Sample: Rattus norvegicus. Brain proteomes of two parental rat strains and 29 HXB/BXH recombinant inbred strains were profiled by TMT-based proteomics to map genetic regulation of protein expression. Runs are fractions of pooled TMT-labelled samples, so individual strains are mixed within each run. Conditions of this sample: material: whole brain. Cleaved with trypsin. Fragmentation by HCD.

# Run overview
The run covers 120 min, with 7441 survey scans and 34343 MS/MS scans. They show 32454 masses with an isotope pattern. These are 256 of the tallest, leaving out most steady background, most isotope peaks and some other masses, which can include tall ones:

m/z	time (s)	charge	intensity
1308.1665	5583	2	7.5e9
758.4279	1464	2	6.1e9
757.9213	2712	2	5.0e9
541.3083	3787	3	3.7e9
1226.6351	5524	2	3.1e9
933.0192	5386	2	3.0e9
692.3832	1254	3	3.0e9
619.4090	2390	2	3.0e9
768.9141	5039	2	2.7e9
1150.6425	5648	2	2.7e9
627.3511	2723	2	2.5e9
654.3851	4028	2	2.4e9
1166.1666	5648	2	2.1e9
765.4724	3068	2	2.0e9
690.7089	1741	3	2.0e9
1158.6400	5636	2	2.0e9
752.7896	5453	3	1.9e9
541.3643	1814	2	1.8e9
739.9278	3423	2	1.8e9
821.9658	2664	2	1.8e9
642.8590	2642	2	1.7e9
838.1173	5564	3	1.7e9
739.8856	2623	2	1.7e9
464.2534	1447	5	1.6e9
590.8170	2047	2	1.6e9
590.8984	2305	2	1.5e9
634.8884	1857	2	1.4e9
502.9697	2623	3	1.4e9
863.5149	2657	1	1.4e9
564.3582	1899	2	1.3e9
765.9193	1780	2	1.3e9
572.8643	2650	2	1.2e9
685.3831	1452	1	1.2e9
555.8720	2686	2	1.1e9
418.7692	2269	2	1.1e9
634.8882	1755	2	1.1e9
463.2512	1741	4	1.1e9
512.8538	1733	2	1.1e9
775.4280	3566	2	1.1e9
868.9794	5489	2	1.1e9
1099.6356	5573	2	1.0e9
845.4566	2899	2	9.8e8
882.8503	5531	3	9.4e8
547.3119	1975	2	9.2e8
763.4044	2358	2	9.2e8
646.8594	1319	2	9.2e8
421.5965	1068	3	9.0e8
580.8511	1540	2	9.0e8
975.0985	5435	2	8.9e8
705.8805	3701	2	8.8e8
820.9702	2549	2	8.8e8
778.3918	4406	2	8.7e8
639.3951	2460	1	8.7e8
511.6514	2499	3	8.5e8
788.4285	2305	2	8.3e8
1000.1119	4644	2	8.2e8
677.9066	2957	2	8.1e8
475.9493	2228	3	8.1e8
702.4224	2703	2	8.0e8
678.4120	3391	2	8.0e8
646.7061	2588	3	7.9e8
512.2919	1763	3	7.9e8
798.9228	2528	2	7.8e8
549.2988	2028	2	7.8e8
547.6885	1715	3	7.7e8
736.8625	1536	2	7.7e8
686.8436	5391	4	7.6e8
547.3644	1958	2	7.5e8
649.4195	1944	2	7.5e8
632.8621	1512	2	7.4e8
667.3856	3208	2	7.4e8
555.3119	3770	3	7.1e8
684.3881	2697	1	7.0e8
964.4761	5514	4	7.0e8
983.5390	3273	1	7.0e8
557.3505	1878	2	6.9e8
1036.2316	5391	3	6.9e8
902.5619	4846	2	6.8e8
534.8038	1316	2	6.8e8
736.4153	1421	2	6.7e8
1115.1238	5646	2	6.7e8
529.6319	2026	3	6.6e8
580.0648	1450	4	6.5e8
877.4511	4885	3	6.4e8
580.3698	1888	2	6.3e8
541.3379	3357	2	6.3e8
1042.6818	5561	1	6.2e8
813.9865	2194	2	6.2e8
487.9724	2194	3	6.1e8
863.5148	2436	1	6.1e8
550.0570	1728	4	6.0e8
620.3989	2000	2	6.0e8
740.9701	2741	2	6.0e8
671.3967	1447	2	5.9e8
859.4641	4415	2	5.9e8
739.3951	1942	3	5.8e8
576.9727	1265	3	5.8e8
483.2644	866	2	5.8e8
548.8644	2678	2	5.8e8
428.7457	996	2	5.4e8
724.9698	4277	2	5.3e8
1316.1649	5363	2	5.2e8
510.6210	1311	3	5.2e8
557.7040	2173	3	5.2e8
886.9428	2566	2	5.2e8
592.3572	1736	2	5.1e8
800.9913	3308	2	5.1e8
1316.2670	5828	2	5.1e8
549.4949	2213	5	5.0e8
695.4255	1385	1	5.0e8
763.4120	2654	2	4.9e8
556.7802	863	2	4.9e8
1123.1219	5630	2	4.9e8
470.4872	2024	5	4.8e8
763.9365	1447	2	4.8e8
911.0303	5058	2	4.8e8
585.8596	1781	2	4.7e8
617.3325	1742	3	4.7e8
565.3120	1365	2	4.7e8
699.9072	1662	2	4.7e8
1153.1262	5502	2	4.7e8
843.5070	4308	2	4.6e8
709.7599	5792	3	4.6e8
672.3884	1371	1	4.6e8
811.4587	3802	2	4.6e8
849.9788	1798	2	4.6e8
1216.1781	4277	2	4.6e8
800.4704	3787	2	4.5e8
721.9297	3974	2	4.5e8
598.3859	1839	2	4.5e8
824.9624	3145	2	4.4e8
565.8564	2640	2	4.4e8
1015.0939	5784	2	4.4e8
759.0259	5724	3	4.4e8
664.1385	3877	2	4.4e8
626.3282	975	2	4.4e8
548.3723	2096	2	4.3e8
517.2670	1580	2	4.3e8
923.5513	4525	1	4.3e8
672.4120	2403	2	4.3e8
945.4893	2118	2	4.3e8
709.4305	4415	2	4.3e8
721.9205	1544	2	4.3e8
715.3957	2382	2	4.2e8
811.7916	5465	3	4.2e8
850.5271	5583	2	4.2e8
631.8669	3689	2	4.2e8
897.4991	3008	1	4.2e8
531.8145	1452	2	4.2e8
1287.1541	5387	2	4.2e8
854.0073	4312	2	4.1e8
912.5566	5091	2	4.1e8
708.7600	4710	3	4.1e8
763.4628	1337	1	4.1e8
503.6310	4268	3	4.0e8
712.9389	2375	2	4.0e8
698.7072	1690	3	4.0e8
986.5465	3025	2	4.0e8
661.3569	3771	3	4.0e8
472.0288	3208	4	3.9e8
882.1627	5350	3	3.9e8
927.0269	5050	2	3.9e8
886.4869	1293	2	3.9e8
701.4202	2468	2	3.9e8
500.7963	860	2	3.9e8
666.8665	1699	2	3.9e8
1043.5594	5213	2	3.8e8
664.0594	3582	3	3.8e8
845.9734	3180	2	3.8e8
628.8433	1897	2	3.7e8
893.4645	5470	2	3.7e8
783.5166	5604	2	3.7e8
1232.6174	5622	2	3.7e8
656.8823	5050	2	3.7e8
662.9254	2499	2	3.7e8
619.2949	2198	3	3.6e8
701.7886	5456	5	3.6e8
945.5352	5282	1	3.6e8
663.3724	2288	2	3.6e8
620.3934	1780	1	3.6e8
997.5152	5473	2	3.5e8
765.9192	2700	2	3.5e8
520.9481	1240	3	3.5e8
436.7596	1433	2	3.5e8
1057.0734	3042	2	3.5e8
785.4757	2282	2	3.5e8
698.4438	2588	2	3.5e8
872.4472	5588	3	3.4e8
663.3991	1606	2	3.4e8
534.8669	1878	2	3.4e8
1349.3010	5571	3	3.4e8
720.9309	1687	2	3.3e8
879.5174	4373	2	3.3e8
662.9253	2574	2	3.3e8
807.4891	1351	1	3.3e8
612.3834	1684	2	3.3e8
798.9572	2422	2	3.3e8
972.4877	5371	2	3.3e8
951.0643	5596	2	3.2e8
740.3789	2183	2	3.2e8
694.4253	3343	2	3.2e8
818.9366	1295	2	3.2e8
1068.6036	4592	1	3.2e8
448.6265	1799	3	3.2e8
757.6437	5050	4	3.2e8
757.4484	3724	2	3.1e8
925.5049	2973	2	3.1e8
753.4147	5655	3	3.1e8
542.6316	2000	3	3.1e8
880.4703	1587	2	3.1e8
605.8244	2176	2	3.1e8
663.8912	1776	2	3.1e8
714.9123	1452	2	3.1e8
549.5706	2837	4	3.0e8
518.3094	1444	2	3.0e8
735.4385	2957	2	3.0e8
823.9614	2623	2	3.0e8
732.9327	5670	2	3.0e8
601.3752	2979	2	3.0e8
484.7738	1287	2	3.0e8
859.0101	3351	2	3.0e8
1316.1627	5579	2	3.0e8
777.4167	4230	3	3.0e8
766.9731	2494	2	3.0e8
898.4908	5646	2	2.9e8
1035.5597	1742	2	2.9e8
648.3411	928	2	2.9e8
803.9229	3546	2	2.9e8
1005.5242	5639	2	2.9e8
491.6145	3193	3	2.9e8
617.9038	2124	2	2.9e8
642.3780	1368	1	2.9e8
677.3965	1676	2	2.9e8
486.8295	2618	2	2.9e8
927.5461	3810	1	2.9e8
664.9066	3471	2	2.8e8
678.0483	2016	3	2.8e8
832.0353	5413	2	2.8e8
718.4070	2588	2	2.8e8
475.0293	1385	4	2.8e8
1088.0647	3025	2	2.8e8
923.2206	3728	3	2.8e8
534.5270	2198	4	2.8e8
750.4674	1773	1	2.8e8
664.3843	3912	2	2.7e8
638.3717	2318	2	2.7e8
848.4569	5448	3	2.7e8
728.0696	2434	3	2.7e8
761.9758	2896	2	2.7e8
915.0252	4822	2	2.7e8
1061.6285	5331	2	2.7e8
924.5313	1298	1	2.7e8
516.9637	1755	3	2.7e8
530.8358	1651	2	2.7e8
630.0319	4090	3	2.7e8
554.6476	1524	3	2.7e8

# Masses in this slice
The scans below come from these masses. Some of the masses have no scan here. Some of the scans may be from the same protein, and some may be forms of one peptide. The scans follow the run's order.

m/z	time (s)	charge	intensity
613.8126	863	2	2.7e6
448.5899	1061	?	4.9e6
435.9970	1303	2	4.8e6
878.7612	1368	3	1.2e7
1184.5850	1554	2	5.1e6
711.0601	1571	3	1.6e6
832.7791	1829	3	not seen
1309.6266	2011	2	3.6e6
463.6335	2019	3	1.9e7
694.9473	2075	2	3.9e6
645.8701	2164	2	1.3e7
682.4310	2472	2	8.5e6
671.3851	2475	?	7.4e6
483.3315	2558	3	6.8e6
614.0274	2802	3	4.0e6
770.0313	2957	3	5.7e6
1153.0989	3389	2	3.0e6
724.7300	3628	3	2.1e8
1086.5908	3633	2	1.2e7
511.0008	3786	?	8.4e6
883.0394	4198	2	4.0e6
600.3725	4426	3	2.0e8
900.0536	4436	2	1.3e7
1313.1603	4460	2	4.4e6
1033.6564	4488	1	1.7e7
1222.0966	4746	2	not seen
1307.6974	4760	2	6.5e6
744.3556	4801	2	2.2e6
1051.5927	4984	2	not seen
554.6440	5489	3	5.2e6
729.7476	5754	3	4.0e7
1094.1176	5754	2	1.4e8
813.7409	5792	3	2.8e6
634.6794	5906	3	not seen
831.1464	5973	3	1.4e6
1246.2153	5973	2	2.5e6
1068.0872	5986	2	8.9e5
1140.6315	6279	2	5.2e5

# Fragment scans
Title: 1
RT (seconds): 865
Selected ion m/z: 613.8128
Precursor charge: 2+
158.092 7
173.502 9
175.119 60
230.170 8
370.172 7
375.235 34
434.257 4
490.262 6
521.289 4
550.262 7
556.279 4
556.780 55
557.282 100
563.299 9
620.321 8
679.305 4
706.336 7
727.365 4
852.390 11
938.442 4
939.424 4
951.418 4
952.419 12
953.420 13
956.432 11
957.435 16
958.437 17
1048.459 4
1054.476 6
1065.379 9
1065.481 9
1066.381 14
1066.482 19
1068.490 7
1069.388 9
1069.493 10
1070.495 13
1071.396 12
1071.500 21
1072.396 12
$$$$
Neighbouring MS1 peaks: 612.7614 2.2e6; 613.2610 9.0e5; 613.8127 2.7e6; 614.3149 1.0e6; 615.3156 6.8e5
First choice: (+304.21)-SESEDSIR (98%)
Matched peaks:
* 175.119 = y1
* 375.235 = y3
* 490.262 = y4
* 706.336 = y6
* 521.289 = b2
* 852.390 = b5
* 939.424 = b6
* 158.092 = y1-NH3

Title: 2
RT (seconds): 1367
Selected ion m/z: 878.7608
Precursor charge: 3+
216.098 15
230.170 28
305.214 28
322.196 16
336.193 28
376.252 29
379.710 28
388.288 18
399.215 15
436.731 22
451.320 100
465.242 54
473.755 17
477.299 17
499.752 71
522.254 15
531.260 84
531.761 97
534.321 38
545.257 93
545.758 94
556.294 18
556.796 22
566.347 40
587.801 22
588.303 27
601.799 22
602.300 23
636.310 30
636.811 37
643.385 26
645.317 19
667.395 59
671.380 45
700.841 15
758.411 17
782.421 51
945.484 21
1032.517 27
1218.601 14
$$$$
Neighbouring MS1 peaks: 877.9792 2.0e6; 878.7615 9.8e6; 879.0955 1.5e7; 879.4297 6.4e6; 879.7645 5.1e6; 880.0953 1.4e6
First choice: (+304.21)-ATGHSGGGC(+57.02)ISQGQSYDTDK(+304.21) (99%)
Matched peaks:
* 451.320 = y1
* 566.347 = y2
* 667.395 = y3
* 782.421 = y4
* 945.484 = y5
* 1032.517 = y6
* 376.252 = b1
* 477.299 = b2
* 534.321 = b3
* 671.380 = b4
* 336.193 = b4²⁺
* 758.411 = b5
* 379.710 = b5²⁺
* 436.731 = b7²⁺
* 465.242 = b8²⁺
* 545.257 = b9²⁺
* 601.799 = b10²⁺
* 645.317 = b11²⁺
* 399.215 = b6-H2O²⁺
* 636.310 = b11-H2O²⁺
* 643.385 = a4
* 216.098 = SQ internal
* 305.214 = whole tag
* 545.758 = b9²⁺ isotope
* 602.300 = b10²⁺ isotope
* 636.811 = b11-H2O²⁺ isotope

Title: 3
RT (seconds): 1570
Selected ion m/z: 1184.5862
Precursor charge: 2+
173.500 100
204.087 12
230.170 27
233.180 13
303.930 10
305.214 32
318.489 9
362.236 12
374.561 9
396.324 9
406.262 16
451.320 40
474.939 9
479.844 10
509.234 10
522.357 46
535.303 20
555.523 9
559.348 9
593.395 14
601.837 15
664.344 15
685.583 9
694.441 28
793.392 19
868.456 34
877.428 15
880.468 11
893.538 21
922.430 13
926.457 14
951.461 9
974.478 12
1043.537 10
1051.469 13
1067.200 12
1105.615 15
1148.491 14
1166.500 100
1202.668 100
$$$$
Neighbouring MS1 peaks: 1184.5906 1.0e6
First choice: (+304.21)-TEEEEEDPPDAQTAAK(+304.21) (99%)
Matched peaks:
* 451.320 = y1
* 522.357 = y2
* 593.395 = y3
* 694.441 = y4
* 893.538 = y6
* 1105.615 = y8
* 1202.668 = y9
* 601.837 = y9²⁺
* 406.262 = b1
* 535.303 = b2
* 664.344 = b3
* 793.392 = b4
* 922.430 = b5
* 1051.469 = b6
* 1166.500 = b7
* 1148.491 = b7-H2O
* 509.234 = PPDAQ internal
* 305.214 = whole tag

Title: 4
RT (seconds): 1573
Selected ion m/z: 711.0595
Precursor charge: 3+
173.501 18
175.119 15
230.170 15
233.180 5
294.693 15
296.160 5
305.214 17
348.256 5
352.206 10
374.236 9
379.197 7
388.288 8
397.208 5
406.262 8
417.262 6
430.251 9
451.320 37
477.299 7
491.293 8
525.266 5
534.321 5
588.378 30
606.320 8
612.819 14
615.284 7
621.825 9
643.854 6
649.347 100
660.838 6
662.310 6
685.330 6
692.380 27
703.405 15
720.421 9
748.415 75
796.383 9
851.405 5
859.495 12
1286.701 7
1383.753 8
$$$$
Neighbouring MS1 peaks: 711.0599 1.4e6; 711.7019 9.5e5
First choice: (+304.21)-TQDVPPTTQGVDHK(+304.21) (99%)
Matched peaks:
* 451.320 = y1
* 588.378 = y2
* 294.693 = y2²⁺
* 703.405 = y3
* 352.206 = y3²⁺
* 859.495 = y5
* 430.251 = y5²⁺
* 1286.701 = y9
* 643.854 = y9²⁺
* 1383.753 = y10
* 692.380 = y10²⁺
* 406.262 = b1
* 534.321 = b2
* 649.347 = b3
* 748.415 = b4
* 720.421 = a4
* 296.160 = PPT internal
* 397.208 = PPTT internal
* 525.266 = PPTTQ internal
* 305.214 = whole tag

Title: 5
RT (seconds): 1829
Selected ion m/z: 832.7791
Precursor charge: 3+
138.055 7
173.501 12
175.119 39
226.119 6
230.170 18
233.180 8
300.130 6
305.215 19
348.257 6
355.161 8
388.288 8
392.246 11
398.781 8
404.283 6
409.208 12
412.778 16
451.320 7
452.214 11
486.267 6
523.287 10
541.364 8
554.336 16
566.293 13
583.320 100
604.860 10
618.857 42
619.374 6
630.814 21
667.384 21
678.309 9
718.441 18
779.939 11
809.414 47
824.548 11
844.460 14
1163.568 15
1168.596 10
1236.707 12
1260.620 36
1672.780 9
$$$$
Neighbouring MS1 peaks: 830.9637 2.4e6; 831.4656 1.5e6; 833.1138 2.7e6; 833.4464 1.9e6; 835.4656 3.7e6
First choice: (+304.21)-SK(+304.21)PGEEPPQEPEPPVDR (99%)
Matched peaks:
* 175.119 = y1
* 486.267 = y4
* 583.320 = y5
* 809.414 = y7
* 1163.568 = y10
* 1260.620 = y11
* 630.814 = y11²⁺
* 1672.780 = y15
* 392.246 = b1
* 824.548 = b2
* 412.778 = b2²⁺
* 554.336 = b5²⁺
* 1236.707 = b6
* 618.857 = b6²⁺
* 667.384 = b7²⁺
* 779.939 = b9²⁺
* 844.460 = b10²⁺
* 566.293 = y5-NH3
* 226.119 = PQ internal
* 355.161 = PQE internal
* 409.208 = PPVD internal
* 452.214 = EPPQ internal
* 678.309 = PPQEPE internal
* 305.215 = whole tag

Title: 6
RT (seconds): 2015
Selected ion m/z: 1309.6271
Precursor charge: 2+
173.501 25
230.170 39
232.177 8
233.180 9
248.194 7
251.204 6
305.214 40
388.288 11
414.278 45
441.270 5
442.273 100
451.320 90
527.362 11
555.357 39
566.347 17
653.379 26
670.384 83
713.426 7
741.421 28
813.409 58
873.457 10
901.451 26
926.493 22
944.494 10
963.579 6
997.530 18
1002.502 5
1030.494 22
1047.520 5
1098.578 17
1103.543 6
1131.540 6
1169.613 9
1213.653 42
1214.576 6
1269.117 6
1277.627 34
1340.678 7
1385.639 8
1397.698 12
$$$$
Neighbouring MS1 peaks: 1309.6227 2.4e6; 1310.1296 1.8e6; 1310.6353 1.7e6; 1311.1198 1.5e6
First choice: (+304.21)-HLDAC(+57.02)ETM(+15.99)GNATAIC(+57.02)SDK(+304.21) (99%)
Matched peaks:
* 451.320 = y1
* 566.347 = y2
* 653.379 = y3
* 813.409 = y4
* 926.493 = y5
* 997.530 = y6
* 1098.578 = y7
* 1169.613 = y8
* 1340.678 = y10
* 442.273 = b1
* 555.357 = b2
* 670.384 = b3
* 741.421 = b4
* 901.451 = b5
* 1030.494 = b6
* 1131.540 = b7
* 1214.576 = b8-CH4SO
* 1385.639 = b10-CH4SO
* 414.278 = a1
* 527.362 = a2
* 713.426 = a4
* 873.457 = a5
* 1002.502 = a6
* 1103.543 = a7
* 1277.627 = parent-CH4SO²⁺
* 305.214 = whole tag

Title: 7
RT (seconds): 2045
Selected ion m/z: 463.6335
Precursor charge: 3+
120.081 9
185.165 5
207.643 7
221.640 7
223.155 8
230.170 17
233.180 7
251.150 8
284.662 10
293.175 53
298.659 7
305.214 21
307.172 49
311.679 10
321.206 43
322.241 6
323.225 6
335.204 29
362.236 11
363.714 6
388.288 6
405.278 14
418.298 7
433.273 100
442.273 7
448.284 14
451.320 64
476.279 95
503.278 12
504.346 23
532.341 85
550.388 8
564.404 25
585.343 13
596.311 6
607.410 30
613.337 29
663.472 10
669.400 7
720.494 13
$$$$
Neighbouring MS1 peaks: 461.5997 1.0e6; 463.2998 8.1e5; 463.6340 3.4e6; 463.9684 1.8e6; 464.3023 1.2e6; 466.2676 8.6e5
First choice: (+304.21)-QVHLGVK(+304.21) (99%)
Matched peaks:
* 451.320 = y1
* 550.388 = y2
* 607.410 = y3
* 720.494 = y4
* 433.273 = b1
* 532.341 = b2
* 669.400 = b3
* 335.204 = b3²⁺
* 405.278 = a1
* 504.346 = a2
* 223.155 = HL-CO internal
* 251.150 = HL internal
* 305.214 = whole tag

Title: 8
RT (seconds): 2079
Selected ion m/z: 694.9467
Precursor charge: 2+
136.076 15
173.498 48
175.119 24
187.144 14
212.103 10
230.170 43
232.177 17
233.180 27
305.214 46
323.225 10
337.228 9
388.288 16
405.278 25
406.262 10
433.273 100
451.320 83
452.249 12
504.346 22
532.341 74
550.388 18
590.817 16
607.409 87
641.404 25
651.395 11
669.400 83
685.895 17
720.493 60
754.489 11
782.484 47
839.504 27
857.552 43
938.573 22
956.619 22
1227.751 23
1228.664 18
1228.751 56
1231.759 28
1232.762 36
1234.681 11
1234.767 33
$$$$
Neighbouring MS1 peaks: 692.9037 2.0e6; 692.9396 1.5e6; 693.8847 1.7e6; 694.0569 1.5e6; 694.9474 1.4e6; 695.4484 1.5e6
Same neutral mass as scan 7, at another charge. The peaks in common include scan 7's b1, b2, b3, y1, y2, y3 and y4.
First choice: (+304.21)-QVHLGVK(+304.21) (99%)
Matched peaks:
* 451.320 = y1
* 550.388 = y2
* 607.409 = y3
* 720.493 = y4
* 857.552 = y5
* 956.619 = y6
* 433.273 = b1
* 532.341 = b2
* 669.400 = b3
* 782.484 = b4
* 839.504 = b5
* 938.573 = b6
* 651.395 = b3-H2O
* 405.278 = a1
* 504.346 = a2
* 641.404 = a3
* 754.489 = a4
* 305.214 = whole tag

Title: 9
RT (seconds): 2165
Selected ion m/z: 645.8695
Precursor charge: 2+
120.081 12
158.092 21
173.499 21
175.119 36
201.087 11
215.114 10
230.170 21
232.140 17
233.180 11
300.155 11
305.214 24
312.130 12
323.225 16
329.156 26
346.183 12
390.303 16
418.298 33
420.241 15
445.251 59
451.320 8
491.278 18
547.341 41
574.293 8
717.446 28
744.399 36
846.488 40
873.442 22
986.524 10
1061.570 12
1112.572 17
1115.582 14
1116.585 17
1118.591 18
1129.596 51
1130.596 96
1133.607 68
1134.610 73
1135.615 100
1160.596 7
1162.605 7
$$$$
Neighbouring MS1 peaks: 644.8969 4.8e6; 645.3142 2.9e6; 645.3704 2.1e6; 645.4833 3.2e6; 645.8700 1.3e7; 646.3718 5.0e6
First choice: (+304.21)-LEVAEVNGR (99%)
Matched peaks:
* 175.119 = y1
* 232.140 = y2
* 346.183 = y3
* 445.251 = y4
* 574.293 = y5
* 744.399 = y7
* 873.442 = y8
* 418.298 = b1
* 547.341 = b2
* 717.446 = b4
* 846.488 = b5
* 158.092 = y1-NH3
* 215.114 = y2-NH3
* 329.156 = y3-NH3
* 390.303 = a1
* 300.155 = EVA internal
* 305.214 = whole tag

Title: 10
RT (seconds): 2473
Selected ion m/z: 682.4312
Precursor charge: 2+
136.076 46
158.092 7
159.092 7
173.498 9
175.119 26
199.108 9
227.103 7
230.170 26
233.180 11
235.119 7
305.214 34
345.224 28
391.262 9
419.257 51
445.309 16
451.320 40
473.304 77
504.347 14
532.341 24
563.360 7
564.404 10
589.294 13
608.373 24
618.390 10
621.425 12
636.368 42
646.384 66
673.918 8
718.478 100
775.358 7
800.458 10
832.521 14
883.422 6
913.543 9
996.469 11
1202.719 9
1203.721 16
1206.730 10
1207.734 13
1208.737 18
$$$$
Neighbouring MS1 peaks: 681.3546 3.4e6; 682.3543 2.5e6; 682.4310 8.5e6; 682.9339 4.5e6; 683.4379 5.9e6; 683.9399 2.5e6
First choice: (+304.21)-NLNPGLK(+304.21) (99%)
Matched peaks:
* 451.320 = y1
* 564.404 = y2
* 621.425 = y3
* 718.478 = y4
* 832.521 = y5
* 473.304 = y6²⁺
* 419.257 = b1
* 532.341 = b2
* 646.384 = b3
* 800.458 = b5
* 913.543 = b6
* 391.262 = a1
* 504.347 = a2
* 618.390 = a3
* 673.918 = parent-NH3²⁺
* 305.214 = whole tag

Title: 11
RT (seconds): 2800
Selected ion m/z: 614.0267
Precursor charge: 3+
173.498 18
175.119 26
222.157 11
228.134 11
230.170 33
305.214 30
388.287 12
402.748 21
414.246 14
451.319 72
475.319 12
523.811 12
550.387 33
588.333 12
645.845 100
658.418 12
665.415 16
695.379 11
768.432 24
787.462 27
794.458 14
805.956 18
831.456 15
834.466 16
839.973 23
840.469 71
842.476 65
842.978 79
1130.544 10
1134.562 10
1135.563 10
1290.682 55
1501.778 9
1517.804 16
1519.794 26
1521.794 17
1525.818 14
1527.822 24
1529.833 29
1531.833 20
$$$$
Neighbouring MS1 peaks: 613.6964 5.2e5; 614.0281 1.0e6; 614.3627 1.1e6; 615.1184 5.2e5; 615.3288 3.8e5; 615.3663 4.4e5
First choice: (+304.21)-TRLELEEDVK(+304.21) (99%)
Matched peaks:
* 451.319 = y1
* 550.387 = y2
* 665.415 = y3
* 794.458 = y4
* 402.748 = b4²⁺
* 523.811 = b6²⁺
* 588.333 = b7²⁺
* 1290.682 = b8
* 645.845 = b8²⁺
* 695.379 = b9²⁺
* 658.418 = b3-NH3
* 787.462 = b4-NH3
* 305.214 = whole tag

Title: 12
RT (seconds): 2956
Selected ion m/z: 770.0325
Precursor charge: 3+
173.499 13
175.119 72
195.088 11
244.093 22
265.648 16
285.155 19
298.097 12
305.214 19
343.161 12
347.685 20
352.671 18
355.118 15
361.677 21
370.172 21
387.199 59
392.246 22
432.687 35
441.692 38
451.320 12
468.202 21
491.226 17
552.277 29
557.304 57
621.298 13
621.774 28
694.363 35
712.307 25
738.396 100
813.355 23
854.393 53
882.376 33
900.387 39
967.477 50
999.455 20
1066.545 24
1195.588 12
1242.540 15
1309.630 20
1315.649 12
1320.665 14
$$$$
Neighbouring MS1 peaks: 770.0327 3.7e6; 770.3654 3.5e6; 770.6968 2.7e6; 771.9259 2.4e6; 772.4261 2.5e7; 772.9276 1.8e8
First choice: (+304.21)-SC(+57.02)C(+57.02)TSVNEVIC(+57.02)HGIPDR (99%)
Matched peaks:
* 175.119 = y1
* 387.199 = y3
* 557.304 = y5
* 694.363 = y6
* 347.685 = y6²⁺
* 854.393 = y7
* 967.477 = y8
* 1066.545 = y9
* 1195.588 = y10
* 1309.630 = y11
* 392.246 = b1
* 552.277 = b2
* 712.307 = b3
* 813.355 = b4
* 900.387 = b5
* 999.455 = b6
* 1242.540 = b8
* 370.172 = y3-NH3
* 882.376 = b5-H2O
* 195.088 = HG internal
* 244.093 = NE internal
* 298.097 = C(+57.02)H internal
* 343.161 = VNE internal
* 355.118 = C(+57.02)HG internal
* 468.202 = IC(+57.02)HG internal
* 305.214 = whole tag

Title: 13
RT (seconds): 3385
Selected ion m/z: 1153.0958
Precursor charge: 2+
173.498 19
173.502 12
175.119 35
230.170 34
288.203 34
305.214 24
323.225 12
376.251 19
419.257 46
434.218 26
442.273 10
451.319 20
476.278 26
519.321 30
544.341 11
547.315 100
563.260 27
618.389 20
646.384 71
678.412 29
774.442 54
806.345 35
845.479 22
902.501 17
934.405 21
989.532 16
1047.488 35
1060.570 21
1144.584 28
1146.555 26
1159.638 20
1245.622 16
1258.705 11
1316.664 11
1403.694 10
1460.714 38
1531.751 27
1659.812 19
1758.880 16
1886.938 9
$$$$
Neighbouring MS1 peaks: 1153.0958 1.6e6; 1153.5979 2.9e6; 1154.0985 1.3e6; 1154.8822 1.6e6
First choice: (+304.21)-NGAVQAGSAVVLQGGEEMQR (99%)
Matched peaks:
* 175.119 = y1
* 434.218 = y3
* 563.260 = y4
* 806.345 = y7
* 934.405 = y8
* 1047.488 = y9
* 1146.555 = y10
* 1245.622 = y11
* 1316.664 = y12
* 1403.694 = y13
* 1460.714 = y14
* 1531.751 = y15
* 1659.812 = y16
* 1758.880 = y17
* 1886.938 = y19
* 419.257 = b1
* 476.278 = b2
* 547.315 = b3
* 646.384 = b4
* 774.442 = b5
* 845.479 = b6
* 902.501 = b7
* 989.532 = b8
* 1060.570 = b9
* 1159.638 = b10
* 1258.705 = b11
* 519.321 = a3
* 618.389 = a4
* 1144.584 = parent-NH3²⁺
* 305.214 = whole tag

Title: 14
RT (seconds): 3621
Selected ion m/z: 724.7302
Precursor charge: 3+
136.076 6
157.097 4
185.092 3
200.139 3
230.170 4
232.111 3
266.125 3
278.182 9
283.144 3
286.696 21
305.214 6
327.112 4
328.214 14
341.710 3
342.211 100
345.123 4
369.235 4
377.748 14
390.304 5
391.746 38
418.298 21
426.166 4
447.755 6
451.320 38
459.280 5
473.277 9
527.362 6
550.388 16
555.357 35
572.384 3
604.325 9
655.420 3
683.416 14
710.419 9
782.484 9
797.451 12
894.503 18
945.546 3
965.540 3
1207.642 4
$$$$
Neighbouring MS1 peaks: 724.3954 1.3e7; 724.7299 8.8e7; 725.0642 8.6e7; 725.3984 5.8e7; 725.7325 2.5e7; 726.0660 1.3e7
First choice: (+304.21)-LHQVYFDAPSC(+57.02)VK(+304.21) (99%)
Matched peaks:
* 451.320 = y1
* 550.388 = y2
* 710.419 = y3
* 797.451 = y4
* 894.503 = y5
* 447.755 = y5²⁺
* 965.540 = y6
* 418.298 = b1
* 555.357 = b2
* 278.182 = b2²⁺
* 683.416 = b3
* 342.211 = b3²⁺
* 782.484 = b4
* 391.746 = b4²⁺
* 945.546 = b5
* 473.277 = b5²⁺
* 1207.642 = b7
* 604.325 = b7²⁺
* 390.304 = a1
* 527.362 = a2
* 655.420 = a3
* 157.097 = PS-CO internal
* 185.092 = PS internal
* 266.125 = HQ internal
* 327.112 = PSC(+57.02)-H2O internal
* 345.123 = PSC(+57.02) internal
* 426.166 = YFD internal
* 136.076 = immonium Y
* 305.214 = whole tag

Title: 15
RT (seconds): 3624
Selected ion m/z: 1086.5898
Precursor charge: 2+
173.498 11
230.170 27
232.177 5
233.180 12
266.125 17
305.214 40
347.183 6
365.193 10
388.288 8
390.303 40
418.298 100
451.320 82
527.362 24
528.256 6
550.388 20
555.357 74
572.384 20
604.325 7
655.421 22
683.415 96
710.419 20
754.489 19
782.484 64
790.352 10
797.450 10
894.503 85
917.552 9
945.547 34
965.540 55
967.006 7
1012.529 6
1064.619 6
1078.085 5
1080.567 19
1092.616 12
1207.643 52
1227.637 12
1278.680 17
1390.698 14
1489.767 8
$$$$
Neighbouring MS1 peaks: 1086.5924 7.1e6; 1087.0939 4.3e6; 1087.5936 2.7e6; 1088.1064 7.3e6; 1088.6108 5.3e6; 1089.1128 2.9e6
Same neutral mass as scan 14, in a different charge state and at about the same time. The peaks in common include that scan's b7, b7²⁺, y1, y2, y3, y4, y5 and y6.
First choice: (+304.21)-LHQVYFDAPSC(+57.02)VK(+304.21) (99%)
Matched peaks:
* 451.320 = y1
* 550.388 = y2
* 710.419 = y3
* 797.450 = y4
* 894.503 = y5
* 965.540 = y6
* 1080.567 = y7
* 1227.637 = y8
* 1390.698 = y9
* 1489.767 = y10
* 418.298 = b1
* 555.357 = b2
* 683.415 = b3
* 782.484 = b4
* 945.547 = b5
* 1092.616 = b6
* 1207.643 = b7
* 604.325 = b7²⁺
* 1278.680 = b8
* 390.303 = a1
* 527.362 = a2
* 655.421 = a3
* 754.489 = a4
* 917.552 = a5
* 1064.619 = a6
* 1078.085 = parent-NH3²⁺
* 266.125 = HQ internal
* 365.193 = HQV internal
* 528.256 = HQVY internal
* 305.214 = whole tag

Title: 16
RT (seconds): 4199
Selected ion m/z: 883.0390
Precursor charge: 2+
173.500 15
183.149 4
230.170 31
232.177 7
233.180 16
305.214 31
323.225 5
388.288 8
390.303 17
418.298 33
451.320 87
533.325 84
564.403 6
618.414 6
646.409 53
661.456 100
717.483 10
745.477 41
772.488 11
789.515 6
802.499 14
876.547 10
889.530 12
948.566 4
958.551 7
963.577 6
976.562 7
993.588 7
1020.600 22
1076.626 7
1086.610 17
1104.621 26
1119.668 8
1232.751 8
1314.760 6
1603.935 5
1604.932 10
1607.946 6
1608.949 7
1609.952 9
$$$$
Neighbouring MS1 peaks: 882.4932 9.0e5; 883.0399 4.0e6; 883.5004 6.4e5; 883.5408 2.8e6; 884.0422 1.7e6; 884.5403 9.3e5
First choice: (+304.21)-LDLVGSSQPIK(+304.21) (99%)
Matched peaks:
* 451.320 = y1
* 564.403 = y2
* 661.456 = y3
* 789.515 = y4
* 876.547 = y5
* 963.577 = y6
* 1020.600 = y7
* 1119.668 = y8
* 1232.751 = y9
* 418.298 = b1
* 533.325 = b2
* 646.409 = b3
* 745.477 = b4
* 802.499 = b5
* 889.530 = b6
* 976.562 = b7
* 1104.621 = b8
* 1314.760 = b10
* 772.488 = y4-NH3
* 958.551 = b7-H2O
* 1086.610 = b8-H2O
* 390.303 = a1
* 618.414 = a3
* 717.483 = a4
* 948.566 = a7
* 1076.626 = a8
* 305.214 = whole tag

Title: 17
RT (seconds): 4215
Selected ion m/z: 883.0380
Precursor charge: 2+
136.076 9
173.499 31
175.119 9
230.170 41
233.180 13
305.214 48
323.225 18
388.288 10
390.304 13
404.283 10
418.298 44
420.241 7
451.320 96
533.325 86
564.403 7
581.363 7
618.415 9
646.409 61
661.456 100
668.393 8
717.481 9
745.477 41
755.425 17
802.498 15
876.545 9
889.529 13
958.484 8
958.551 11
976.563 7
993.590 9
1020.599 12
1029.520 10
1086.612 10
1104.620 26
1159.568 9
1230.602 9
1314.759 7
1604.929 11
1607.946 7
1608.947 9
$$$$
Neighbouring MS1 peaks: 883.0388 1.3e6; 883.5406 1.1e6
Same precursor as scan 16 and at about the same time. The peaks in common include scan 16's b7, b8, b10, y1, y2, y3, y5 and y7.
First choice: (+304.21)-LDLVGSSQPIK(+304.21) (99%)
Matched peaks:
* 451.320 = y1
* 564.403 = y2
* 661.456 = y3
* 876.545 = y5
* 1020.599 = y7
* 418.298 = b1
* 533.325 = b2
* 646.409 = b3
* 745.477 = b4
* 802.498 = b5
* 889.529 = b6
* 976.563 = b7
* 1104.620 = b8
* 1314.759 = b10
* 958.551 = b7-H2O
* 1086.612 = b8-H2O
* 390.304 = a1
* 618.415 = a3
* 717.481 = a4
* 305.214 = whole tag

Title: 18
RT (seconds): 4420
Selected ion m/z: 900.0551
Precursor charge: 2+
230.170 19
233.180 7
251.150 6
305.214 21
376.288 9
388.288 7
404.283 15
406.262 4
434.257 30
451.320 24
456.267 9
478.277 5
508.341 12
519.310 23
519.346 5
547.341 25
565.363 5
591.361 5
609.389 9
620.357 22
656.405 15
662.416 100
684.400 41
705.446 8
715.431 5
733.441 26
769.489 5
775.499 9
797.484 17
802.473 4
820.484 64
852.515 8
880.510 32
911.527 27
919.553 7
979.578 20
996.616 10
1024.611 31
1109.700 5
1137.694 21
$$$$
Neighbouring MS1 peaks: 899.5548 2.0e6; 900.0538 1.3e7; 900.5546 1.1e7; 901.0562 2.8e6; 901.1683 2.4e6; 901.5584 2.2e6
First choice: (+304.21)-ELHINLIPNK(+304.21) (99%)
Matched peaks:
* 451.320 = y1
* 565.363 = y2
* 662.416 = y3
* 775.499 = y4
* 434.257 = b1
* 547.341 = b2
* 684.400 = b3
* 797.484 = b4
* 911.527 = b5
* 456.267 = b5²⁺
* 1024.611 = b6
* 1137.694 = b7
* 406.262 = a1
* 519.346 = a2
* 656.405 = a3
* 769.489 = a4
* 996.616 = a6
* 1109.700 = a7
* 251.150 = LH internal
* 478.277 = LHIN internal
* 305.214 = whole tag

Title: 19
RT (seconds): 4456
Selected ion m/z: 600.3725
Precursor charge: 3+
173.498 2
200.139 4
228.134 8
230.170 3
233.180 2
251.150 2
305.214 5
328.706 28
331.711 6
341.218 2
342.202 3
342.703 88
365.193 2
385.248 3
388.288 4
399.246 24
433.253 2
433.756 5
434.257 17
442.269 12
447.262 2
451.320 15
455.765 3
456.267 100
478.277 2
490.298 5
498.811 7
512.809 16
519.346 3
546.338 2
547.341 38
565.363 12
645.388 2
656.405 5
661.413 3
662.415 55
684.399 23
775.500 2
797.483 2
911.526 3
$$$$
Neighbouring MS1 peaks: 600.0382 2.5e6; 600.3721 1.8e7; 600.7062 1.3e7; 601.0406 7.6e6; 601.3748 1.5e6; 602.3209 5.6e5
The same neutral mass as scan 18, at another charge. Recurring here: scan 18's b3, b4, b5, b5²⁺, y1, y2, y3 and y4.
First choice: (+304.21)-ELHINLIPNK(+304.21) (99%)
Matched peaks:
* 451.320 = y1
* 565.363 = y2
* 662.415 = y3
* 331.711 = y3²⁺
* 775.500 = y4
* 434.257 = b1
* 547.341 = b2
* 684.399 = b3
* 342.703 = b3²⁺
* 797.483 = b4
* 399.246 = b4²⁺
* 911.526 = b5
* 456.267 = b5²⁺
* 512.809 = b6²⁺
* 645.388 = y3-NH3
* 447.262 = b5-H2O²⁺
* 519.346 = a2
* 656.405 = a3
* 200.139 = IN-CO internal
* 228.134 = IN internal
* 251.150 = LH internal
* 341.218 = INL internal
* 365.193 = HIN internal
* 478.277 = LHIN internal
* 305.214 = whole tag

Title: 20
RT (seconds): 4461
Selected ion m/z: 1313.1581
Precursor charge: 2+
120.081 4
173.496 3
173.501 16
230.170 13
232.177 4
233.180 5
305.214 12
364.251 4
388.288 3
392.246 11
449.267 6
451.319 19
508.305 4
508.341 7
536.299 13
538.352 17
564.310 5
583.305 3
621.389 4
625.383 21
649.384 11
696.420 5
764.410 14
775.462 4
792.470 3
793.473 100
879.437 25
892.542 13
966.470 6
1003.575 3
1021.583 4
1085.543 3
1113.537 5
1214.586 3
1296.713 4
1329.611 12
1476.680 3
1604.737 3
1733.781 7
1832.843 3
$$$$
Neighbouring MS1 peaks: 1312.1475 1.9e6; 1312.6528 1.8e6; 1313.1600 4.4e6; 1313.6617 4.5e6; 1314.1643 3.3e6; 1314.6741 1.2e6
First choice: (+304.21)-SGSIDDSFTDFQEVPASSK(+304.21) (99%)
Matched peaks:
* 451.319 = y1
* 538.352 = y2
* 625.383 = y3
* 696.420 = y4
* 793.473 = y5
* 892.542 = y6
* 1021.583 = y7
* 1296.713 = y9
* 392.246 = b1
* 449.267 = b2
* 536.299 = b3
* 649.384 = b4
* 764.410 = b5
* 879.437 = b6
* 966.470 = b7
* 1113.537 = b8
* 1214.586 = b9
* 1329.611 = b10
* 1476.680 = b11
* 1604.737 = b12
* 1733.781 = b13
* 1832.843 = b14
* 775.462 = y5-H2O
* 1003.575 = y7-H2O
* 364.251 = a1
* 508.305 = a3
* 621.389 = a4
* 1085.543 = a8
* 120.081 = immonium F
* 305.214 = whole tag

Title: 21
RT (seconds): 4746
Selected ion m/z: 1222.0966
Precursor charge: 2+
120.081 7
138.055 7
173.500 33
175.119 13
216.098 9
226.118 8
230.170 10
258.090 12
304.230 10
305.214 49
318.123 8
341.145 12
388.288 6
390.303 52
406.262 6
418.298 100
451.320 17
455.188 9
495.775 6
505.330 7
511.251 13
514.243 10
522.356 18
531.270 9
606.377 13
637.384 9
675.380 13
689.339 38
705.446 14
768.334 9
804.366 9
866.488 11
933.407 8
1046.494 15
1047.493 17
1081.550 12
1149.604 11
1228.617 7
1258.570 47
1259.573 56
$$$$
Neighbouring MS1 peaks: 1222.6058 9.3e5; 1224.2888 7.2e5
First choice: (+304.21)-LPC(+57.02)PQGLDPDIEDASPVC(+57.02)R (99%)
Matched peaks:
* 175.119 = y1
* 531.270 = y4
* 689.339 = y6
* 804.366 = y7
* 933.407 = y8
* 1046.494 = y9
* 1258.570 = y11
* 418.298 = b1
* 675.380 = b3
* 318.123 = y2-NH3
* 514.243 = y4-NH3
* 390.303 = a1
* 226.118 = PQ internal
* 258.090 = PC(+57.02) internal
* 511.251 = PQGLD internal
* 305.214 = whole tag
* 1047.493 = y9 isotope
* 1259.573 = y11 isotope

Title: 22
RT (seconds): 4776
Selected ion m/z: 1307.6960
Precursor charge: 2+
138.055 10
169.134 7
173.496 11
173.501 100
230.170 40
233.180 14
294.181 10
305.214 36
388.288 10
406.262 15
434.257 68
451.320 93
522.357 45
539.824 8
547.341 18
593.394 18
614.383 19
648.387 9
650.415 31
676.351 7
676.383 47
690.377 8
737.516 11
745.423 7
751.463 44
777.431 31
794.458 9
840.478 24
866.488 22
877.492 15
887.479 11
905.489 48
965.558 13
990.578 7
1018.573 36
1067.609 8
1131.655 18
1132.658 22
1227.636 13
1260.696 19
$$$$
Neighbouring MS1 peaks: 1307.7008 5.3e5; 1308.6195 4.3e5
First choice: (+304.21)-ELETQLLEQC(+57.02)TVDTGAAK(+304.21) (99%)
Matched peaks:
* 451.320 = y1
* 522.357 = y2
* 593.394 = y3
* 650.415 = y4
* 751.463 = y5
* 866.488 = y6
* 965.558 = y7
* 434.257 = b1
* 547.341 = b2
* 676.383 = b3
* 777.431 = b4
* 905.489 = b5
* 1018.573 = b6
* 1131.655 = b7
* 1260.696 = b8
* 887.479 = b5-H2O
* 406.262 = a1
* 648.387 = a3
* 877.492 = a5
* 990.578 = a6
* 305.214 = whole tag
* 1132.658 = b7 isotope

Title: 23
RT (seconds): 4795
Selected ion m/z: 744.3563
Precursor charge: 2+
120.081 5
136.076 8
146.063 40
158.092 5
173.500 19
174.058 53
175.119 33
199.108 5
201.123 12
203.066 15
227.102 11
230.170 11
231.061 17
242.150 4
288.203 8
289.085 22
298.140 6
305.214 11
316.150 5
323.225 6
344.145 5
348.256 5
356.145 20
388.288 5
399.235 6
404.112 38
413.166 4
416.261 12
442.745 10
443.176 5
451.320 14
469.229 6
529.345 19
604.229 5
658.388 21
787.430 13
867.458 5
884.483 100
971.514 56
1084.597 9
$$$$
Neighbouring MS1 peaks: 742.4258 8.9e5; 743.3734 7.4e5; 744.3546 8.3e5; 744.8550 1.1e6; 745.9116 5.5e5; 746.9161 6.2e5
First choice: (+42.01)-MDDLSPEEIQLR (99%)
Matched peaks:
* 175.119 = y1
* 288.203 = y2
* 416.261 = y3
* 529.345 = y4
* 658.388 = y5
* 787.430 = y6
* 884.483 = y7
* 442.745 = y7²⁺
* 971.514 = y8
* 1084.597 = y9
* 174.058 = b1
* 289.085 = b2
* 404.112 = b3
* 604.229 = b5
* 158.092 = y1-NH3
* 399.235 = y3-NH3
* 867.458 = y7-NH3
* 146.063 = a1
* 199.108 = PE-CO internal
* 201.123 = LS internal
* 203.066 = DD-CO internal
* 227.102 = PE internal
* 231.061 = DD internal
* 242.150 = IQ internal
* 298.140 = DLS-H2O internal
* 316.150 = DLS internal
* 344.145 = DDL internal
* 356.145 = PEE internal
* 443.176 = SPEE internal
* 469.229 = PEEI internal

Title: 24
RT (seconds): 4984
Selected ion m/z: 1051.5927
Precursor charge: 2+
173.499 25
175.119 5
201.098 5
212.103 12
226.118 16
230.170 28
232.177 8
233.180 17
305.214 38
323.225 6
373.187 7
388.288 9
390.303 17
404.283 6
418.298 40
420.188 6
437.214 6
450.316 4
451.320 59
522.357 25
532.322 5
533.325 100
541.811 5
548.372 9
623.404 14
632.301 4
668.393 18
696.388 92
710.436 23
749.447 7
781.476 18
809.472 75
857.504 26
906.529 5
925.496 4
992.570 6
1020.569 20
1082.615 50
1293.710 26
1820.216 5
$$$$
First choice: (+304.21)-LDYLPNPQFSTAK(+304.21) (99%)
Matched peaks:
* 451.320 = y1
* 522.357 = y2
* 623.404 = y3
* 710.436 = y4
* 857.504 = y5
* 1082.615 = y7
* 541.811 = y7²⁺
* 1293.710 = y9
* 418.298 = b1
* 533.325 = b2
* 696.388 = b3
* 809.472 = b4
* 906.529 = b5
* 1020.569 = b6
* 390.303 = a1
* 668.393 = a3
* 781.476 = a4
* 992.570 = a6
* 212.103 = PN internal
* 226.118 = PQ internal
* 373.187 = PQF internal
* 437.214 = PNPQ internal
* 632.301 = PQFSTA internal
* 305.214 = whole tag

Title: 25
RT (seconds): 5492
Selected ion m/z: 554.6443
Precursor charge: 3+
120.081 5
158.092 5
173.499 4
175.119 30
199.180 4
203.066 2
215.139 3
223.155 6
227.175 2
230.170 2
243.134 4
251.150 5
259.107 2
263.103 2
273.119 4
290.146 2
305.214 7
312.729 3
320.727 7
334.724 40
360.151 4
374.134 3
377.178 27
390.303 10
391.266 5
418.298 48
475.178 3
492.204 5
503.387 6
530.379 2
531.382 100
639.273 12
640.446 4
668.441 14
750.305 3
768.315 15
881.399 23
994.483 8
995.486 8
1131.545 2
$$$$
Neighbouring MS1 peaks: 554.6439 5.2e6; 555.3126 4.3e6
First choice: (+304.21)-LLHILEFDSDR (99%)
Matched peaks:
* 175.119 = y1
* 290.146 = y2
* 377.178 = y3
* 492.204 = y4
* 639.273 = y5
* 768.315 = y6
* 881.399 = y7
* 994.483 = y8
* 1131.545 = y9
* 418.298 = b1
* 531.382 = b2
* 668.441 = b3
* 334.724 = b3²⁺
* 391.266 = b4²⁺
* 158.092 = y1-NH3
* 273.119 = y2-NH3
* 360.151 = y3-NH3
* 475.178 = y4-NH3
* 750.305 = y6-H2O
* 390.303 = a1
* 503.387 = a2
* 640.446 = a3
* 199.180 = IL-CO internal
* 203.066 = DS internal
* 215.139 = LE-CO internal
* 223.155 = LH-CO internal
* 227.175 = IL internal
* 243.134 = LE internal
* 251.150 = LH internal
* 263.103 = FD internal
* 120.081 = immonium F
* 305.214 = whole tag
* 995.486 = y8 isotope

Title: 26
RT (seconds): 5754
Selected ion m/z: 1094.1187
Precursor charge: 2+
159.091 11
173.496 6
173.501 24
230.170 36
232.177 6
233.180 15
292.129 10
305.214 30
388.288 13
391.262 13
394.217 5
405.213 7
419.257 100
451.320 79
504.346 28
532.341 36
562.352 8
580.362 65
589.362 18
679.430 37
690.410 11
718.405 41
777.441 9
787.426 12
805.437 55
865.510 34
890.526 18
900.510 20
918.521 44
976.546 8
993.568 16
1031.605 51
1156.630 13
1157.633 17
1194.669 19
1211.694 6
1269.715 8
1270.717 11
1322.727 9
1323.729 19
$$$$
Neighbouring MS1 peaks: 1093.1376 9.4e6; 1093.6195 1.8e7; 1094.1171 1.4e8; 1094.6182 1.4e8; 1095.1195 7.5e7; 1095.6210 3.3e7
First choice: (+304.21)-NIGESILYQWVEK(+304.21) (99%)
Matched peaks:
* 451.320 = y1
* 580.362 = y2
* 679.430 = y3
* 865.510 = y4
* 993.568 = y5
* 1156.630 = y6
* 1269.715 = y7
* 419.257 = b1
* 532.341 = b2
* 589.362 = b3
* 718.405 = b4
* 805.437 = b5
* 918.521 = b6
* 1031.605 = b7
* 1194.669 = b8
* 1322.727 = b9
* 562.352 = y2-H2O
* 976.546 = y5-NH3
* 787.426 = b5-H2O
* 900.510 = b6-H2O
* 391.262 = a1
* 504.346 = a2
* 690.410 = a4
* 777.441 = a5
* 890.526 = a6
* 292.129 = YQ internal
* 405.213 = LYQ internal
* 159.091 = immonium W
* 305.214 = whole tag
* 1157.633 = y6 isotope
* 1270.717 = y7 isotope

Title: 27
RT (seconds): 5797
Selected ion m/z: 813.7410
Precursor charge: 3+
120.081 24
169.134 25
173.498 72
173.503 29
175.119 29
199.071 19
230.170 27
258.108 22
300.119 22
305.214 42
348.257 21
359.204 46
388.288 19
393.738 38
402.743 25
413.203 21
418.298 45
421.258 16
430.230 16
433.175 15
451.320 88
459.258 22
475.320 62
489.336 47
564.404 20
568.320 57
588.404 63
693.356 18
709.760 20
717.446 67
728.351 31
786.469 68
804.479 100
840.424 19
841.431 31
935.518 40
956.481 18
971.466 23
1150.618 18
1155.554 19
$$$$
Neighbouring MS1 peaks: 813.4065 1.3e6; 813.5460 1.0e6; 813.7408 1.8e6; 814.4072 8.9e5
First choice: (+304.21)-GLLESMVDAAENLC(+57.02)PNVM(+15.99)R (85%)
Matched peaks:
* 175.119 = y1
* 475.320 = b2
* 588.404 = b3
* 717.446 = b4
* 804.479 = b5
* 935.518 = b6
* 568.320 = y5-CH4SO
* 728.351 = y6-CH4SO
* 841.431 = y7-CH4SO
* 1155.554 = y10-CH4SO
* 786.469 = b5-H2O
* 258.108 = DAA internal
* 433.175 = SMVD internal
* 305.214 = whole tag

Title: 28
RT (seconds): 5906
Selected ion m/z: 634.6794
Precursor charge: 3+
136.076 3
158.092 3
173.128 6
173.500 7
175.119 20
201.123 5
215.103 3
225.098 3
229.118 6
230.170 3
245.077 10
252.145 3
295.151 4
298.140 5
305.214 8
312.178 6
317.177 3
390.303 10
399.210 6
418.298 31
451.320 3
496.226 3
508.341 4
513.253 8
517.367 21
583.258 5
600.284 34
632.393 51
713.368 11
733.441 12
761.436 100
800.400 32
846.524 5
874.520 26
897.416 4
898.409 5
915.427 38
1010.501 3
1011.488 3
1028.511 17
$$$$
First choice: (+304.21)-IVDEILDSLSNSHR (99%)
Matched peaks:
* 175.119 = y1
* 312.178 = y2
* 399.210 = y3
* 513.253 = y4
* 600.284 = y5
* 713.368 = y6
* 800.400 = y7
* 915.427 = y8
* 1028.511 = y9
* 418.298 = b1
* 517.367 = b2
* 632.393 = b3
* 761.436 = b4
* 874.520 = b5
* 158.092 = y1-NH3
* 295.151 = y2-NH3
* 496.226 = y4-NH3
* 583.258 = y5-NH3
* 897.416 = y8-H2O
* 898.409 = y8-NH3
* 1010.501 = y9-H2O
* 1011.488 = y9-NH3
* 390.303 = a1
* 733.441 = a4
* 846.524 = a5
* 173.128 = SL-CO internal
* 201.123 = SL internal
* 215.103 = VD internal
* 225.098 = SH internal
* 229.118 = LD internal
* 245.077 = DE internal
* 305.214 = whole tag

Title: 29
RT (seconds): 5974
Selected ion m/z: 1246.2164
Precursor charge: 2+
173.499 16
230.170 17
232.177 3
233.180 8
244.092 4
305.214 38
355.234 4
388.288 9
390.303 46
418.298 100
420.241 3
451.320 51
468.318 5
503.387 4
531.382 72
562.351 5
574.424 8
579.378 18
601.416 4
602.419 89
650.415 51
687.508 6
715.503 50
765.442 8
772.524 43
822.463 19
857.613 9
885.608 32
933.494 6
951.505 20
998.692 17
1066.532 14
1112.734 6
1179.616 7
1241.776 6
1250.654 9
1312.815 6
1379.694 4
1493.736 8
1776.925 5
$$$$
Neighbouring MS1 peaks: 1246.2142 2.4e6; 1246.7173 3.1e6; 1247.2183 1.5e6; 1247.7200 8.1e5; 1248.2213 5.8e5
First choice: (+304.21)-ILAIGLINEALDEGDAQK(+304.21) (99%)
Matched peaks:
* 451.320 = y1
* 579.378 = y2
* 650.415 = y3
* 765.442 = y4
* 822.463 = y5
* 951.505 = y6
* 1066.532 = y7
* 1179.616 = y8
* 1250.654 = y9
* 1379.694 = y10
* 1493.736 = y11
* 1776.925 = y14
* 418.298 = b1
* 531.382 = b2
* 602.419 = b3
* 715.503 = b4
* 772.524 = b5
* 885.608 = b6
* 998.692 = b7
* 1112.734 = b8
* 1241.776 = b9
* 1312.815 = b10
* 562.351 = y2-NH3
* 933.494 = y6-H2O
* 390.303 = a1
* 503.387 = a2
* 574.424 = a3
* 687.508 = a4
* 857.613 = a6
* 244.092 = NE internal
* 355.234 = LAIG internal
* 305.214 = whole tag

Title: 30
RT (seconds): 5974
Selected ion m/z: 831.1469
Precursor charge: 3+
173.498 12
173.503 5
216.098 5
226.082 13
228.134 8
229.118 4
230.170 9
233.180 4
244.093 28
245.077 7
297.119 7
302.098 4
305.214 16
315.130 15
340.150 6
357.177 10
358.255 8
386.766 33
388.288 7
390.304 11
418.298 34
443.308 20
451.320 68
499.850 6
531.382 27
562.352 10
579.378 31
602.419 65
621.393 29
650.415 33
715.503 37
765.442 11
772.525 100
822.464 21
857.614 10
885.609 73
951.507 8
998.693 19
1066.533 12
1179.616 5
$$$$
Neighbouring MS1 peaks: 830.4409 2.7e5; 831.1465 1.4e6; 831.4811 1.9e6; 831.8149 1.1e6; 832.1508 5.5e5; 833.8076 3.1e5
Same neutral mass as scan 29, at another charge and at about the same time. Shared peaks include scan 29's y1, y2, y3, y4, y5, y6, y7 and y8.
First choice: (+304.21)-ILAIGLINEALDEGDAQK(+304.21) (99%)
Matched peaks:
* 451.320 = y1
* 579.378 = y2
* 650.415 = y3
* 765.442 = y4
* 822.464 = y5
* 951.507 = y6
* 1066.533 = y7
* 1179.616 = y8
* 418.298 = b1
* 531.382 = b2
* 602.419 = b3
* 715.503 = b4
* 772.525 = b5
* 885.609 = b6
* 998.693 = b7
* 562.352 = y2-NH3
* 390.304 = a1
* 857.614 = a6
* 216.098 = NE-CO internal
* 226.082 = NE-H2O internal
* 228.134 = IN internal
* 229.118 = LD internal
* 244.093 = NE internal
* 245.077 = DE internal
* 297.119 = NEA-H2O internal
* 302.098 = DEG internal
* 315.130 = NEA internal
* 357.177 = INE internal
* 305.214 = whole tag

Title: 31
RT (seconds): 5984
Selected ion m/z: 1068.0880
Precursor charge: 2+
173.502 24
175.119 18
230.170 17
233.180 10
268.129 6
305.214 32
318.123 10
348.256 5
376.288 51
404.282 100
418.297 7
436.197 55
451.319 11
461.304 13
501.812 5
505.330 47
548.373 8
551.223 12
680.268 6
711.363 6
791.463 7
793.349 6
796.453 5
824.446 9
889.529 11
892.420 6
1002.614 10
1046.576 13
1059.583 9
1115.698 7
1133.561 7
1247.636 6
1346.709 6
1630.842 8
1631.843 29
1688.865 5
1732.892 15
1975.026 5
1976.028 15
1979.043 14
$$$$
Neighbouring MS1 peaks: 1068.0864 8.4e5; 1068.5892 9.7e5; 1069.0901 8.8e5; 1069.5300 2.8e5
First choice: (+304.21)-VTPSTVLLQVLEDTC(+57.02)R (99%)
Matched peaks:
* 175.119 = y1
* 436.197 = y3
* 551.223 = y4
* 680.268 = y5
* 793.349 = y6
* 892.420 = y7
* 1133.561 = y9
* 1630.842 = y14
* 404.282 = b1
* 505.330 = b2
* 889.529 = b6
* 1002.614 = b7
* 1115.698 = b8
* 318.123 = y2-NH3
* 376.288 = a1
* 1059.583 = parent-NH3²⁺
* 305.214 = whole tag

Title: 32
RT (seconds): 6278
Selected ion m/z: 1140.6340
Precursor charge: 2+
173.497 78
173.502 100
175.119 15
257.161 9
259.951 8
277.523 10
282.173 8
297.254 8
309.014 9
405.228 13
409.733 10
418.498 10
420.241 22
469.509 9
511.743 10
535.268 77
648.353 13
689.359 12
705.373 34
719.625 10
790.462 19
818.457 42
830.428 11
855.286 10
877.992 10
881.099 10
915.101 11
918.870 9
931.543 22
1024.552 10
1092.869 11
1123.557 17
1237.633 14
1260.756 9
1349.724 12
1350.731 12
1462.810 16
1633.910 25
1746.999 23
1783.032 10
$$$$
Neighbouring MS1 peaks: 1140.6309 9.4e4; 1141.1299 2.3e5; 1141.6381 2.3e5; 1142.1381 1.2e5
First choice: (+304.21)-DDIGIILINQYIAEMVR (99%)
Matched peaks:
* 175.119 = y1
* 405.228 = y3
* 1123.557 = y9
* 1349.724 = y11
* 1462.810 = y12
* 420.241 = b1
* 535.268 = b2
* 648.353 = b3
* 705.373 = b4
* 818.457 = b5
* 931.543 = b6
* 1746.999 = b13
* 257.161 = y2-NH3
* 790.462 = a5
* 1350.731 = y11 isotope

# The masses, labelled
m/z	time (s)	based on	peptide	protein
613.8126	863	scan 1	(+304.21)-SESEDSIR	Scn1a
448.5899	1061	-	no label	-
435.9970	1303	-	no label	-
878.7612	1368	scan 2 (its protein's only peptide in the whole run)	(+304.21)-ATGHSGGGC(+57.02)ISQGQSYDTDK(+304.21)	Fn3krp (rests on one peptide)
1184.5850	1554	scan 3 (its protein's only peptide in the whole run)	(+304.21)-TEEEEEDPPDAQTAAK(+304.21)	Rgs10 (rests on one peptide)
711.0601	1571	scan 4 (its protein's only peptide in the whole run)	(+304.21)-TQDVPPTTQGVDHK(+304.21)	Robo1 (rests on one peptide)
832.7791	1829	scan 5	(+304.21)-SK(+304.21)PGEEPPQEPEPPVDR	Aspscr1
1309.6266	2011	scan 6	(+304.21)-HLDAC(+57.02)ETM(+15.99)GNATAIC(+57.02)SDK(+304.21)	Atp2b2 (or a close relative)
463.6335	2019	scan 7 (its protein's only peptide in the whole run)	(+304.21)-QVHLGVK(+304.21)	Cpm (rests on one peptide)
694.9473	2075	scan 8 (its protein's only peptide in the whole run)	(+304.21)-QVHLGVK(+304.21)	Cpm (rests on one peptide)
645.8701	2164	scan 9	(+304.21)-LEVAEVNGR	Calcoco1
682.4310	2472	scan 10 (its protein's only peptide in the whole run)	(+304.21)-NLNPGLK(+304.21)	Plcl2 (rests on one peptide)
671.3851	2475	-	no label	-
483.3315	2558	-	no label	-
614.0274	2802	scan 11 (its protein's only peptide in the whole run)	(+304.21)-TRLELEEDVK(+304.21)	Itm2c (rests on one peptide)
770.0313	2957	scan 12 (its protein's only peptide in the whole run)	(+304.21)-SC(+57.02)C(+57.02)TSVNEVIC(+57.02)HGIPDR	Metap1 (rests on one peptide)
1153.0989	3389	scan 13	(+304.21)-NGAVQAGSAVVLQGGEEMQR	Pepd
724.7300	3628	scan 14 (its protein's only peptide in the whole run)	(+304.21)-LHQVYFDAPSC(+57.02)VK(+304.21)	Syp (rests on one peptide)
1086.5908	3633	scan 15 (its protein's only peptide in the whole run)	(+304.21)-LHQVYFDAPSC(+57.02)VK(+304.21)	Syp (rests on one peptide)
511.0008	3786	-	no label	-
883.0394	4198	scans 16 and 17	(+304.21)-LDLVGSSQPIK(+304.21)	Usp24
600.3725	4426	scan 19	(+304.21)-ELHINLIPNK(+304.21)	Hsp90aa1
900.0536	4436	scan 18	(+304.21)-ELHINLIPNK(+304.21)	Hsp90aa1
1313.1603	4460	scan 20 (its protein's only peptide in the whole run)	(+304.21)-SGSIDDSFTDFQEVPASSK(+304.21)	Synrg (or a close relative) (rests on one peptide)
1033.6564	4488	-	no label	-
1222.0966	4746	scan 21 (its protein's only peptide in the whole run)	(+304.21)-LPC(+57.02)PQGLDPDIEDASPVC(+57.02)R	Birc6 (rests on one peptide)
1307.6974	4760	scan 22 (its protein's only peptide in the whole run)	(+304.21)-ELETQLLEQC(+57.02)TVDTGAAK(+304.21)	Actr10 (rests on one peptide)
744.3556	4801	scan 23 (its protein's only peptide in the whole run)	(+42.01)-MDDLSPEEIQLR	Snap23 (rests on one peptide)
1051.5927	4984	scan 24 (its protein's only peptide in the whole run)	(+304.21)-LDYLPNPQFSTAK(+304.21)	Plxnd1 (rests on one peptide)
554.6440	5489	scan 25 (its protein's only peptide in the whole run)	(+304.21)-LLHILEFDSDR	Atp11b (rests on one peptide)
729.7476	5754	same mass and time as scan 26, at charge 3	(+304.21)-NIGESILYQWVEK(+304.21)	Impact
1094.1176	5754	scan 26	(+304.21)-NIGESILYQWVEK(+304.21)	Impact
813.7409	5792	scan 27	(+304.21)-GLLESMVDAAENLC(+57.02)PNVM(+15.99)R	Carmil1
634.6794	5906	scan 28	(+304.21)-IVDEILDSLSNSHR	Carmil1
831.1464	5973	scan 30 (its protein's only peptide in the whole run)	(+304.21)-ILAIGLINEALDEGDAQK(+304.21)	Iqgap1 (rests on one peptide)
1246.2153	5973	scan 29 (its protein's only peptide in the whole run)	(+304.21)-ILAIGLINEALDEGDAQK(+304.21)	Iqgap1 (rests on one peptide)
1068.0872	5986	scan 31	(+304.21)-VTPSTVLLQVLEDTC(+57.02)R	Aspscr1
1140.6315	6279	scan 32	(+304.21)-DDIGIILINQYIAEMVR	Atp6v1f

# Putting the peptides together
- Scans 5 and 31: 2 peptides of ASPSCR1 tether for SLC2A4, UBX domain containing (Aspscr1, A0A8I5ZMJ8). These scans cover residues 26-41 and 301-317 of its 569 residues.
- Scans 27 and 28: 2 peptides of Capping protein regulator and myosin 1 linker 1 (Carmil1, A0A8I6A2B1). These scans cover residues 777-795 and 849-862 of its 1423 residues.